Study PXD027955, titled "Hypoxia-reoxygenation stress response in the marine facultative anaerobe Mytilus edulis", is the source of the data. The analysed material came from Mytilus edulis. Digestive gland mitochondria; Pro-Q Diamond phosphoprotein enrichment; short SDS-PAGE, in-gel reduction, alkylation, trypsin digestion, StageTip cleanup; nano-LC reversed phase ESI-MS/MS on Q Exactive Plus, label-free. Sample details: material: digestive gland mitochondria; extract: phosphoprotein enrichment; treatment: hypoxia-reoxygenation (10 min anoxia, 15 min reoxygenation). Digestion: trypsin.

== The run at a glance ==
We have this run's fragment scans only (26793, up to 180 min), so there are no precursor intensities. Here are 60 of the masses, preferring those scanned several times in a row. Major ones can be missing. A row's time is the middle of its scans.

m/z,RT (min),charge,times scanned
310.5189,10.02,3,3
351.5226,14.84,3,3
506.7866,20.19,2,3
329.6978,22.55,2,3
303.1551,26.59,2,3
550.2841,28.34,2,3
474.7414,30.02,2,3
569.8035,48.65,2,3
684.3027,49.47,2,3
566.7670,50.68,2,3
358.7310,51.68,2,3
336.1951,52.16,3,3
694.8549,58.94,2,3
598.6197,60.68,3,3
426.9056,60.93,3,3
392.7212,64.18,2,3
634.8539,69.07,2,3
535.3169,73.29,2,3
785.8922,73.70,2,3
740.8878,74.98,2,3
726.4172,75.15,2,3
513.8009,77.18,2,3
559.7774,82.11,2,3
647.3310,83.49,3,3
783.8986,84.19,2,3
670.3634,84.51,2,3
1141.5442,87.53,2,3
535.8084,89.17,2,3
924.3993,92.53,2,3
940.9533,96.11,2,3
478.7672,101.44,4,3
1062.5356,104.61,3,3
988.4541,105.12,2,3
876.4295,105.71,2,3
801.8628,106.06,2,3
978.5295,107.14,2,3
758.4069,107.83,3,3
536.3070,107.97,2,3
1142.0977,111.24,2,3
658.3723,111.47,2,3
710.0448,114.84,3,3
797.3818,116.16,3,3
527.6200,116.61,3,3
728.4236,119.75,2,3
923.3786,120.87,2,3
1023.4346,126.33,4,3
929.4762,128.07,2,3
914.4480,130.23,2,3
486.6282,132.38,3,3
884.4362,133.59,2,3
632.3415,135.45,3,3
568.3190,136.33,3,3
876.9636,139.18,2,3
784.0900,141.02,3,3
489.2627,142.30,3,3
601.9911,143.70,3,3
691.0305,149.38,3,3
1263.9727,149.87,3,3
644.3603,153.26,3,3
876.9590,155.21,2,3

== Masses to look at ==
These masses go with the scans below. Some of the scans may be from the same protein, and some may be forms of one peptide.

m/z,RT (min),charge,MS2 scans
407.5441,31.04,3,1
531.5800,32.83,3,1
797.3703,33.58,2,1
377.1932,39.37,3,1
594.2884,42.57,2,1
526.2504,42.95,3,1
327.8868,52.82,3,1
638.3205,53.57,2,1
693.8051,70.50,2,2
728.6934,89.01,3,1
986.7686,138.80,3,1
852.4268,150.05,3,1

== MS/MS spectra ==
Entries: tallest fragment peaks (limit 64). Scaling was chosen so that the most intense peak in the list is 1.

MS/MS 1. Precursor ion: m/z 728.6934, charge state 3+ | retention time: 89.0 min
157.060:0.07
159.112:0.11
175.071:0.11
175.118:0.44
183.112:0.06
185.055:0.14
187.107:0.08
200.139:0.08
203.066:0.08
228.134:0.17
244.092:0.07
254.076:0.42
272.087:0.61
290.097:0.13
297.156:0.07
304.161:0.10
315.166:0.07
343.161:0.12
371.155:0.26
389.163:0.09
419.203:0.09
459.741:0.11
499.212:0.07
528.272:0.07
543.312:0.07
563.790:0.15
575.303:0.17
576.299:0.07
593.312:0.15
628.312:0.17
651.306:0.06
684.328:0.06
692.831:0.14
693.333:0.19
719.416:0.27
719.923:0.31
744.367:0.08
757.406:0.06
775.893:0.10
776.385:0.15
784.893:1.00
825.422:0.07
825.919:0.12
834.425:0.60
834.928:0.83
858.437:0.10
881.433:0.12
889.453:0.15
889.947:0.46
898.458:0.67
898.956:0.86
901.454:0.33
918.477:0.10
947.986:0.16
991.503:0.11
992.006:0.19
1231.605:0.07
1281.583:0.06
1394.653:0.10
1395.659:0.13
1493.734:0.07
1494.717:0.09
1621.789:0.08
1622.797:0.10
Best hit: DSSVQVLAEEAHPIDRFDR [0.99]
From: F-ATPase delta subunit (MEDL_4735, A0A8S3Q2E4)
Peaks accounted for: {"159.112": "int(SV-CO)", "175.071": "a2", "175.118": "y1", "185.055": "b2-H2O", "187.107": "int(SV)", "200.139": "int(VQ-CO)", "203.066": "b2", "228.134": "int(VQ)", "272.087": "b3-H2O", "290.097": "b3", "297.156": "int(SVQ-H2O)", "315.166": "int(SVQ)", "371.155": "b4-H2O", "389.163": "b4", "419.203": "y3-H2O", "459.741": "y7++", "499.212": "b5-H2O", "528.272": "y8++", "563.790": "y9++", "575.303": "y4-H2O", "593.312": "y4", "628.312": "y10++", "692.831": "y11++", "693.333": "y11++ isotope", "744.367": "int(PIDRFD)", "775.893": "y13-H2O++", "776.385": "y13-NH3++", "784.893": "y13++", "825.422": "y14-H2O++", "825.919": "y14-NH3++", "834.425": "y14++", "834.928": "y14++ isotope", "889.453": "y15-H2O++", "889.947": "y15-NH3++", "898.458": "y15++", "898.956": "y15++ isotope", "901.454": "y7-NH3", "918.477": "y7", "991.503": "y17++", "992.006": "y17++ isotope"}

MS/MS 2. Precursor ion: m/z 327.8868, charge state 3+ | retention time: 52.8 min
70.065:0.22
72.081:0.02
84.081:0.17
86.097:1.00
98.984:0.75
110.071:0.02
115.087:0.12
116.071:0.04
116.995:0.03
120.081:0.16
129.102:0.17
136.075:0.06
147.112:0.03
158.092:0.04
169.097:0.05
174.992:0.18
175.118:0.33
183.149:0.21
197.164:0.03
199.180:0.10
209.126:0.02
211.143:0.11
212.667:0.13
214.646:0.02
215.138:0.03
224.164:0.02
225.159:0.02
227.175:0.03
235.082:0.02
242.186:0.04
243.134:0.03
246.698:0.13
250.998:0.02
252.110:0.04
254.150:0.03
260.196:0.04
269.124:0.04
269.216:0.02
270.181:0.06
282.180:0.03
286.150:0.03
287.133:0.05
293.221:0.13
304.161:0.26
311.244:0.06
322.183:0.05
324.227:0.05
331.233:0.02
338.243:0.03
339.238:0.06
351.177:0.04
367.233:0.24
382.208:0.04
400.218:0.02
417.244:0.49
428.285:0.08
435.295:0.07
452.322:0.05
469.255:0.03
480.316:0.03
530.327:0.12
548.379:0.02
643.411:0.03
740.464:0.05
Best hit: LKPILLER [0.98]
From: Tetraspanin (MEDL_37698, A0A8S3SXV7)
Peaks accounted for: {"70.065": "immonium P", "84.081": "immonium K-NH3", "86.097": "immonium L/I", "158.092": "y1-NH3", "175.118": "y1", "183.149": "int(PI-CO)", "199.180": "int(IL-CO)", "209.126": "y3++", "211.143": "int(PI)", "215.138": "int(LE-CO)", "225.159": "b2-NH3", "227.175": "int(IL)", "242.186": "b2", "243.134": "int(LE)", "286.150": "y2-H2O", "287.133": "y2-NH3", "304.161": "y2", "311.244": "a3", "324.227": "int(PIL)", "331.233": "b6-NH3++", "339.238": "b3", "400.218": "y3-NH3", "417.244": "y3", "435.295": "b4-NH3", "452.322": "b4", "530.327": "y4", "548.379": "b5-NH3", "643.411": "y5", "740.464": "y6"}

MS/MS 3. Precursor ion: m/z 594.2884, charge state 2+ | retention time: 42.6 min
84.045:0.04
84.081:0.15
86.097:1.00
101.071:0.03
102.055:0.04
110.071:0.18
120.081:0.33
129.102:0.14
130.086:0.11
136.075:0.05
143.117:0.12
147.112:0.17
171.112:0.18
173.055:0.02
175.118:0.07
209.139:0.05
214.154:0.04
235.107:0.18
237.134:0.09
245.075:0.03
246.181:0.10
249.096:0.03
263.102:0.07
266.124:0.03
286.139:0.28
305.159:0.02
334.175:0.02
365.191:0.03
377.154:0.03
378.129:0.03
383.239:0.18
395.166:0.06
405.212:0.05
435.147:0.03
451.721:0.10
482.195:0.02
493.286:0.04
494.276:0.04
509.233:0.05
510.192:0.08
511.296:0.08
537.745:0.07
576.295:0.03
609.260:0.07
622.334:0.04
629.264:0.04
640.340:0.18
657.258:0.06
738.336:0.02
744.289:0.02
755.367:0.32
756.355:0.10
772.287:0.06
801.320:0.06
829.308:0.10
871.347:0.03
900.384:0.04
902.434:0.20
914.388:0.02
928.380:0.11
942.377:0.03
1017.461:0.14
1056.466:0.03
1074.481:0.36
Best hit: LGDFDEQHVK [0.99]
From: a variant or close relative of SHSP domain-containing protein (MEDL_17810, A0A8S3R846)
Peaks accounted for: {"84.045": "immonium E-H2O", "84.081": "immonium K-NH3", "86.097": "immonium L/I", "101.071": "immonium Q", "102.055": "immonium E", "110.071": "immonium H", "120.081": "immonium F", "129.102": "y1-H2O", "130.086": "y1-NH3", "143.117": "a2", "147.112": "y1", "171.112": "b2", "173.055": "int(GD)", "209.139": "int(HV-CO)", "235.107": "int(DF-CO)", "237.134": "int(HV)", "245.075": "int(DE)", "246.181": "y2", "263.102": "int(DF)", "266.124": "int(QH)", "286.139": "b3", "365.191": "int(QHV)", "377.154": "int(EQH-H2O)", "378.129": "int(DFD)", "383.239": "y3", "395.166": "int(EQH)", "435.147": "int(GDFD)", "451.721": "y7++", "493.286": "y4-H2O", "494.276": "y4-NH3", "509.233": "y8++", "510.192": "int(DEQH)", "511.296": "y4", "537.745": "y9++", "622.334": "y5-H2O", "640.340": "y5", "738.336": "y6-NH3", "755.367": "y6", "902.434": "y7", "1017.461": "y8", "1056.466": "y9-H2O", "1074.481": "y9"}

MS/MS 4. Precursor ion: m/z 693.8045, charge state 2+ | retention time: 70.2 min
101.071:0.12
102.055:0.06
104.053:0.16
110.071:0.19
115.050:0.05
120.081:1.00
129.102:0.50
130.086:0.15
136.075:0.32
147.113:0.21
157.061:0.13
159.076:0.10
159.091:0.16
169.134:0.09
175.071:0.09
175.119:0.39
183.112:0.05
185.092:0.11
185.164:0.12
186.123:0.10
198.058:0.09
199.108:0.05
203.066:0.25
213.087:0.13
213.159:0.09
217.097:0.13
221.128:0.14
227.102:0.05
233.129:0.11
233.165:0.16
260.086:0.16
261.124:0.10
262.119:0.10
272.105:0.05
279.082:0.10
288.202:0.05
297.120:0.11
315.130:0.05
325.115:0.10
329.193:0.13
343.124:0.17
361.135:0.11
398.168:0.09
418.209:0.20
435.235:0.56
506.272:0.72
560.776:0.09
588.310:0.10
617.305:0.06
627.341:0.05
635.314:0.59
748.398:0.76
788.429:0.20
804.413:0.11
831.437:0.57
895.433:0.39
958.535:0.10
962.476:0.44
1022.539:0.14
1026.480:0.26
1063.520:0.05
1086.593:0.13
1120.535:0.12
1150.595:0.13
Best hit: SDGTMM(+15.99)LEAPYR [0.99]
From: SHSP domain-containing protein (MEDL_17810, A0A8S3R846)
Peaks accounted for: {"102.055": "immonium E", "104.053": "immonium M", "136.075": "immonium Y", "159.076": "int(GT)", "175.071": "a2", "175.119": "y1", "203.066": "b2", "233.129": "int(PY-CO)", "260.086": "b3", "261.124": "int(PY)", "279.082": "int(MM(+15.99))", "343.124": "b4-H2O", "361.135": "b4", "418.209": "y3-NH3", "435.235": "y3", "506.272": "y4", "617.305": "y5-H2O", "635.314": "y5", "748.398": "y6", "831.437": "y7-CH4SO", "895.433": "y7", "962.476": "y8-CH4SO", "1026.480": "y8", "1063.520": "y9-CH4SO"}

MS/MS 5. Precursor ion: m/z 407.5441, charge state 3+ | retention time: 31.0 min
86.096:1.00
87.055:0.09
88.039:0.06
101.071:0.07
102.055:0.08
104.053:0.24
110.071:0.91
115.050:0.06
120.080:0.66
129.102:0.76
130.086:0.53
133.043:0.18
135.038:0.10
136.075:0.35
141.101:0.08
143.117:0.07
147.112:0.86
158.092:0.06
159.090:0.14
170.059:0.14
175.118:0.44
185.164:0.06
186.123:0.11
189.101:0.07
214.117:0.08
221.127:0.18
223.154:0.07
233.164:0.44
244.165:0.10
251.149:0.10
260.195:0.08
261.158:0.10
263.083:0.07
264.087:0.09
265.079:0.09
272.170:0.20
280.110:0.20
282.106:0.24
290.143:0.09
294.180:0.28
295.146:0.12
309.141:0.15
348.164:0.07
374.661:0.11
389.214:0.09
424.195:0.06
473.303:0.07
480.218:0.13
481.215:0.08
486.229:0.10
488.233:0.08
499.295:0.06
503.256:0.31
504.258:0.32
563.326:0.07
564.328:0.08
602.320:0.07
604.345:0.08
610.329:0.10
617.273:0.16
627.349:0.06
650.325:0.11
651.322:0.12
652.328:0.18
Best hit: HLDNHMVNIK [0.99]
From: DNAJB11 (MEDL_48135, A0A8S3TPG5)
Peaks accounted for: {"86.096": "immonium L/I", "87.055": "immonium N", "88.039": "immonium D", "104.053": "immonium M", "110.071": "immonium H", "129.102": "y1-H2O", "130.086": "y1-NH3", "147.112": "y1", "223.154": "a2", "251.149": "b2", "260.195": "y2", "309.141": "b5++", "348.164": "b3-H2O", "374.661": "b6++", "424.195": "b7++", "473.303": "y4", "480.218": "b4", "481.215": "b8++", "604.345": "y5", "617.273": "b5"}

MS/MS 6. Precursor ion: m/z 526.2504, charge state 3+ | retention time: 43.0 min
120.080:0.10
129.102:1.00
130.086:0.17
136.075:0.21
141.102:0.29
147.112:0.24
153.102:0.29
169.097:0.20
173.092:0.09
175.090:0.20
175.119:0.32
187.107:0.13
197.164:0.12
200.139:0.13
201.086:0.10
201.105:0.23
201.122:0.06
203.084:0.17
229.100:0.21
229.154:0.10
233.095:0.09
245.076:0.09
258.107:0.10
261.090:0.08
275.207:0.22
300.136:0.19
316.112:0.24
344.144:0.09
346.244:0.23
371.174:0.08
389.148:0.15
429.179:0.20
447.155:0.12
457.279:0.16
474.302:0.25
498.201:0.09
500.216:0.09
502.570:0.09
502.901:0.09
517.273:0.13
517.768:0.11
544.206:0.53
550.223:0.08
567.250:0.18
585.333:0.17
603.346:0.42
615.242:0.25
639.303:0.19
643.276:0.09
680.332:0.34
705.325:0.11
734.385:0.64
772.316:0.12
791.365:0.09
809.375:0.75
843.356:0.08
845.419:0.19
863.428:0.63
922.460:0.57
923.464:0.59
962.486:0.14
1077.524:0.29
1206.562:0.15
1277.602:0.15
Best hit: APMAEDVEMEQAKK [0.99]
From: SHSP domain-containing protein (MEDL_17810, A0A8S3R846)
Peaks accounted for: {"129.102": "y1-H2O", "130.086": "y1-NH3", "141.102": "a2", "147.112": "y1", "169.097": "b2", "275.207": "y2", "300.136": "b3", "316.112": "int(AED)", "344.144": "int(EDV)", "346.244": "y3", "371.174": "b4", "389.148": "int(MEQ)", "429.179": "int(PMAE)", "447.155": "int(MAED)", "457.279": "y4-NH3", "474.302": "y4", "500.216": "b5", "502.570": "y13+++", "502.901": "y13+++ isotope", "544.206": "int(PMAED)", "585.333": "y5-H2O", "603.346": "y5", "615.242": "b6", "639.303": "y11++", "643.276": "int(PMAEDV)", "734.385": "y6", "843.356": "b8", "845.419": "y7-H2O", "863.428": "y7", "1077.524": "y9", "1206.562": "y10", "1277.602": "y11"}

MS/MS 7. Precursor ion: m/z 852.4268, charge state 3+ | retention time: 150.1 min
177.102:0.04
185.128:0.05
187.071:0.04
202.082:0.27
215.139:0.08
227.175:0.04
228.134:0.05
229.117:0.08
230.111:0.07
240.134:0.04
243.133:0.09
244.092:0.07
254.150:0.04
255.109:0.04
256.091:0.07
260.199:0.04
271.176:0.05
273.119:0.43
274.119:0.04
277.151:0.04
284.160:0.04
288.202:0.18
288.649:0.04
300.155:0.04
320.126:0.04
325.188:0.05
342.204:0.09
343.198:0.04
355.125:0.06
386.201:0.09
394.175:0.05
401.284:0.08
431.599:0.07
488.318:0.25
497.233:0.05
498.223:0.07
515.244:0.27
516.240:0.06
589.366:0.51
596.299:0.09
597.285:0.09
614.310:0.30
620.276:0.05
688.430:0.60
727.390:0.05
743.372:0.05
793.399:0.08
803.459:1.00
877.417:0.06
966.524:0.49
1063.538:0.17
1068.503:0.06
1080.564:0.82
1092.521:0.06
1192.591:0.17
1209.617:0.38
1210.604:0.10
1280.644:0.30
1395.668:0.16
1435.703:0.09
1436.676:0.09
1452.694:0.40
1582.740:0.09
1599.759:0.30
Best hit: NSALEVLTQFGDAENYDVTSLLR [0.99]
From: Tetraspanin (MEDL_37698, A0A8S3SXV7)
Peaks accounted for: {"185.128": "int(AL)", "187.071": "int(DA)", "202.082": "b2", "215.139": "int(LT)", "227.175": "int(LL)", "229.117": "int(EV)", "230.111": "int(TQ)", "243.133": "int(LE)", "244.092": "int(EN)", "255.109": "b3-H2O", "256.091": "b3-NH3", "271.176": "y2-NH3", "273.119": "b3", "288.202": "y2", "325.188": "int(LTQ-H2O)", "342.204": "int(LEV)", "343.198": "int(LTQ)", "386.201": "b4", "401.284": "y3", "488.318": "y4", "497.233": "b5-H2O", "498.223": "b5-NH3", "515.244": "b5", "589.366": "y5", "596.299": "b6-H2O", "597.285": "b6-NH3", "614.310": "b6", "688.430": "y6", "727.390": "b7", "803.459": "y7", "966.524": "y8", "1063.538": "y9-NH3", "1080.564": "y9", "1192.591": "y10-NH3", "1209.617": "y10", "1280.644": "y11", "1395.668": "y12", "1452.694": "y13", "1582.740": "y14-NH3", "1599.759": "y14"}

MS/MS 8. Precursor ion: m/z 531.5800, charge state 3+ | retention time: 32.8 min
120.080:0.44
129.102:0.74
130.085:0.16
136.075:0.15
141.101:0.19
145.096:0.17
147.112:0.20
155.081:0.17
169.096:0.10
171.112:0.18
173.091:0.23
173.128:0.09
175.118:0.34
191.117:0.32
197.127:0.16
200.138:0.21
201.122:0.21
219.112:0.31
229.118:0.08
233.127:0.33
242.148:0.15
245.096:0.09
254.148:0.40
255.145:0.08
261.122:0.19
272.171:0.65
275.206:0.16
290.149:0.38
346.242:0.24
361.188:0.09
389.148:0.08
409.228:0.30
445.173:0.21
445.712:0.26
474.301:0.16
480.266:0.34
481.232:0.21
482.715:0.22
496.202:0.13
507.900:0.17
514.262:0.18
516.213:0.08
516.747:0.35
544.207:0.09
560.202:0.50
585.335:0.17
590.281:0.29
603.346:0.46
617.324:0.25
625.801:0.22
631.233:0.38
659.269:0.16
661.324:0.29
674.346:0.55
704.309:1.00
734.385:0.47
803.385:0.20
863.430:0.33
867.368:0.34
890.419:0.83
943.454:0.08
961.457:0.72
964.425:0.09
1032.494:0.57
Compared with scan 6, the neutral mass is about 15.99 Da heavier. Shared peaks include scan 6's b2, y1, y2, y3, y4, y5, y6 and y7. Shifted by that mass, divided by the ion's charge: that scan's b5 to 516.213, b6 to 631.233, y13+++ to 507.900.
Best hit: APM(+15.99)AEDVEMEQAKK [0.99]
From: SHSP domain-containing protein (MEDL_17810, A0A8S3R846)
Peaks accounted for: {"129.102": "y1-H2O", "130.085": "y1-NH3", "141.101": "a2", "147.112": "y1", "169.096": "b2", "275.206": "y2", "346.242": "y3", "389.148": "int(MEQ)", "445.173": "int(PM(+15.99)AE)", "474.301": "y4", "507.900": "y13+++", "516.213": "b5", "560.202": "int(PM(+15.99)AED)", "585.335": "y5-H2O", "603.346": "y5", "631.233": "b6", "659.269": "int(PM(+15.99)AEDV)", "704.309": "y12-NH3++", "734.385": "y6", "863.430": "y7"}
Apparently also in the isolation window: ATVAAFAASEGHAHPR, 3+, precursor 531.60. Ions: b2 173.091, y1 175.118, y2 272.171, y3 409.228, y4 480.266, y5 617.324, y6 674.346, y7 803.385, y8 890.419, y9 961.457, y10 1032.494

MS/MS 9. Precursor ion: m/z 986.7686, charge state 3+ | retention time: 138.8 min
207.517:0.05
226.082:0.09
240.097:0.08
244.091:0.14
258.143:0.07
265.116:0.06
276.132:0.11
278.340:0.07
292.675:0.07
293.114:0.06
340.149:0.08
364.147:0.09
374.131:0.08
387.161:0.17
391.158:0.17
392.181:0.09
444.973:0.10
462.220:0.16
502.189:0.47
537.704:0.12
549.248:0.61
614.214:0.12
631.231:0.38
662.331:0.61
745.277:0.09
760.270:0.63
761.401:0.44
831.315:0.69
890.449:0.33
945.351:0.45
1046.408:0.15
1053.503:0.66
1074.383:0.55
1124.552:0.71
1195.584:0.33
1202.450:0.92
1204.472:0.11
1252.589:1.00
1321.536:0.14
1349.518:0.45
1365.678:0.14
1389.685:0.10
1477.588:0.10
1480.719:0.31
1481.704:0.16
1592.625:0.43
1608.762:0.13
Best hit: RDDDEEANEQFQDLGAAYEVLSDAEK as its M+1 isotope [0.99]
From: DNAJB11 (MEDL_48135, A0A8S3TPG5)
Peaks accounted for: {"226.082": "int(NE-H2O)", "244.091": "int(NE)", "258.143": "y2-H2O", "265.116": "int(YE-CO)", "276.132": "int(QF)", "293.114": "int(YE)", "364.147": "int(AYE)", "387.161": "b3", "391.158": "int(FQD)", "392.181": "int(YEV)", "462.220": "y4", "502.189": "b4", "537.704": "b9++", "549.248": "y5", "614.214": "b5-NH3", "631.231": "b5", "662.331": "y6", "760.270": "b6", "761.401": "y7", "831.315": "b7", "890.449": "y8", "945.351": "b8", "1053.503": "y9", "1074.383": "b9", "1124.552": "y10", "1195.584": "y11", "1202.450": "b10", "1252.589": "y12", "1349.518": "b11", "1365.678": "y13", "1477.588": "b12", "1480.719": "y14", "1592.625": "b13", "1608.762": "y15"}

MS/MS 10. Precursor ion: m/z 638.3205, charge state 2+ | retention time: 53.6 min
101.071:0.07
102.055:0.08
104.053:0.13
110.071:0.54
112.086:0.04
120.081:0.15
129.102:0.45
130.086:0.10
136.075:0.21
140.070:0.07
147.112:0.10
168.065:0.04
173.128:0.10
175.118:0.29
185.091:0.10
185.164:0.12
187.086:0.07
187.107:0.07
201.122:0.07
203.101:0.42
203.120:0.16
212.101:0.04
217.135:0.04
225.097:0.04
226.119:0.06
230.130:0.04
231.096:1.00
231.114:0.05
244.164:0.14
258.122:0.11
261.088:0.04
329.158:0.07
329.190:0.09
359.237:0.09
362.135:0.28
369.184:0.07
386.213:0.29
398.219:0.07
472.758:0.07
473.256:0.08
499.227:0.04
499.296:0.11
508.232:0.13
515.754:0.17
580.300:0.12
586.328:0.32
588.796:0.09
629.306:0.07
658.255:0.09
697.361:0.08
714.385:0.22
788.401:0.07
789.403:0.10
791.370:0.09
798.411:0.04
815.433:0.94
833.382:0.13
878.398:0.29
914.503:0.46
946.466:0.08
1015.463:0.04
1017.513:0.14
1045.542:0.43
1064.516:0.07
Best hit: TEMVTQSLGPGR [0.99]
From: DNAJB11 (MEDL_48135, A0A8S3TPG5)
Peaks accounted for: {"101.071": "immonium Q", "102.055": "immonium E", "104.053": "immonium M", "112.086": "immonium R-NH3", "173.128": "int(VT-CO)", "175.118": "y1", "201.122": "int(VT)", "203.101": "a2", "203.120": "int(MV-CO)", "212.101": "int(GPG)", "231.096": "b2", "231.114": "int(MV)", "261.088": "int(EM)", "329.190": "y3", "362.135": "b3", "369.184": "y4-NH3", "386.213": "y4", "499.296": "y5", "586.328": "y6", "697.361": "y7-NH3", "714.385": "y7", "798.411": "y8-NH3", "815.433": "y8", "914.503": "y9", "1045.542": "y10"}

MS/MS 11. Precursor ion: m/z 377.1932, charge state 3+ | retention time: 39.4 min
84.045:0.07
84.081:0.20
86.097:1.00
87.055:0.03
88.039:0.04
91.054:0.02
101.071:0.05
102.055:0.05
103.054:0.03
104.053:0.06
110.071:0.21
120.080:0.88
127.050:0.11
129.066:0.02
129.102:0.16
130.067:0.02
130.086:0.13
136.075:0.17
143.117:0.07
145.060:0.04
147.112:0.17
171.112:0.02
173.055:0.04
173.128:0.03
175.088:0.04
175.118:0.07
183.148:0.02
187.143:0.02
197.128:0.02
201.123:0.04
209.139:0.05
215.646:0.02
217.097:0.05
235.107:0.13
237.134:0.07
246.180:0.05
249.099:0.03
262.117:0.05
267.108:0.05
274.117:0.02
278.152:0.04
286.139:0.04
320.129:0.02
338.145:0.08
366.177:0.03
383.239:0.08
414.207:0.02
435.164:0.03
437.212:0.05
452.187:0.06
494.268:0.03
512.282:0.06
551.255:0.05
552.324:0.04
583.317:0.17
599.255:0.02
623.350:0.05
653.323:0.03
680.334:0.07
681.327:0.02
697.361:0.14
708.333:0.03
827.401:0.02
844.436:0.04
Best hit: IGDFNAEHVK [0.99]
From: SHSP domain-containing protein (MEDL_17810, A0A8S3R846)
Peaks accounted for: {"84.045": "immonium E-H2O", "84.081": "immonium K-NH3", "86.097": "immonium L/I", "87.055": "immonium N", "88.039": "immonium D", "102.055": "immonium E", "110.071": "immonium H", "120.080": "immonium F", "129.102": "y1-H2O", "130.086": "y1-NH3", "143.117": "a2", "145.060": "int(GD-CO)", "147.112": "y1", "171.112": "b2", "173.055": "int(GD)", "209.139": "int(HV-CO)", "237.134": "int(HV)", "246.180": "y2", "249.099": "int(EH-H2O)", "262.117": "int(FN)", "267.108": "int(EH)", "286.139": "b3", "338.145": "int(AEH)", "366.177": "int(EHV)", "383.239": "y3", "414.207": "y7-NH3++", "437.212": "int(AEHV)", "452.187": "int(NAEH)", "494.268": "y4-H2O", "512.282": "y4", "583.317": "y5", "680.334": "y6-NH3", "697.361": "y6", "827.401": "y7-NH3", "844.436": "y7"}

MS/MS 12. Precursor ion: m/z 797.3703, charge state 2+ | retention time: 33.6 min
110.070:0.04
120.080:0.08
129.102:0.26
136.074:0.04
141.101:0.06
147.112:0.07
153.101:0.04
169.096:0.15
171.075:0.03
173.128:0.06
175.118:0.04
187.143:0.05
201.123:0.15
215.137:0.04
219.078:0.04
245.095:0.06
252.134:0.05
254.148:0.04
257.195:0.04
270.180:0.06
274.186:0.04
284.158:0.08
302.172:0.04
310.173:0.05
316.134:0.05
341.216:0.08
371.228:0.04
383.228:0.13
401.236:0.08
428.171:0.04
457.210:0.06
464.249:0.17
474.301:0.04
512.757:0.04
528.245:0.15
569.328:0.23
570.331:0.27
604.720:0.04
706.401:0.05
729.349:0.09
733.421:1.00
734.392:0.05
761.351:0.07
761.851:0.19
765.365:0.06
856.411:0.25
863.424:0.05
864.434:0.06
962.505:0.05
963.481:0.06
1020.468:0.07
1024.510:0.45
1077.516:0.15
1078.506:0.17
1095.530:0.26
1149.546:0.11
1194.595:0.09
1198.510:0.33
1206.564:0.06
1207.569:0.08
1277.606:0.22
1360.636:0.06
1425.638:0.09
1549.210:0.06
Best hit: APM(+15.99)AEDVEMEQAKK as its M+1 isotope [0.90]
From: SHSP domain-containing protein (MEDL_17810, A0A8S3R846)
Peaks accounted for: {"129.102": "y1-H2O", "141.101": "a2", "147.112": "y1", "169.096": "b2", "252.134": "b3-CH4SO", "257.195": "y2-H2O", "316.134": "b3", "474.301": "y4", "729.349": "y13-CH4SO++", "734.392": "y6", "761.351": "y13++", "761.851": "y13++ isotope", "863.424": "y7", "864.434": "y7 isotope", "962.505": "y8", "1077.516": "y9", "1206.564": "y10", "1207.569": "y10 isotope", "1277.606": "y11", "1360.636": "y12-CH4SO"}

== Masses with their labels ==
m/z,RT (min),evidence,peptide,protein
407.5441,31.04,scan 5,HLDNHMVNIK,DNAJB11 (A0A8S3TPG5)
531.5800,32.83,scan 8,APM(+15.99)AEDVEMEQAKK,SHSP domain-containing protein (A0A8S3R846)
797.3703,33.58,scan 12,APM(+15.99)AEDVEMEQAKK as its M+1 isotope,SHSP domain-containing protein (A0A8S3R846)
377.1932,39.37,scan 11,IGDFNAEHVK,SHSP domain-containing protein (A0A8S3R846)
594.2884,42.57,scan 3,LGDFDEQHVK,a variant or close relative of SHSP domain-containing protein (A0A8S3R846)
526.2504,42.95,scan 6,APMAEDVEMEQAKK,SHSP domain-containing protein (A0A8S3R846)
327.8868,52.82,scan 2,LKPILLER,Tetraspanin (A0A8S3SXV7)
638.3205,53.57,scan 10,TEMVTQSLGPGR,DNAJB11 (A0A8S3TPG5)
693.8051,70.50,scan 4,SDGTMM(+15.99)LEAPYR,SHSP domain-containing protein (A0A8S3R846)
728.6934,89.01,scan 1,DSSVQVLAEEAHPIDRFDR,F-ATPase delta subunit (A0A8S3Q2E4)
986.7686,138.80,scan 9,RDDDEEANEQFQDLGAAYEVLSDAEK as its M+1 isotope,DNAJB11 (A0A8S3TPG5)
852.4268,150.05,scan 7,NSALEVLTQFGDAENYDVTSLLR,Tetraspanin (A0A8S3SXV7)

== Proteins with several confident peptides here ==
- Scans 2 and 7: 2 peptides of Tetraspanin (MEDL_37698, A0A8S3SXV7). These scans cover residues 39-61 and 125-132 of its 273 residues.
- Scans 3, 4, 6, 8, 11 and 12: 4 peptides of SHSP domain-containing protein (MEDL_17810, A0A8S3R846) or of its close relatives.
- Scans 5, 9 and 10: 3 peptides of DNAJB11 (MEDL_48135, A0A8S3TPG5). These scans cover residues 60-85, 174-185 and 280-289 of its 362 residues.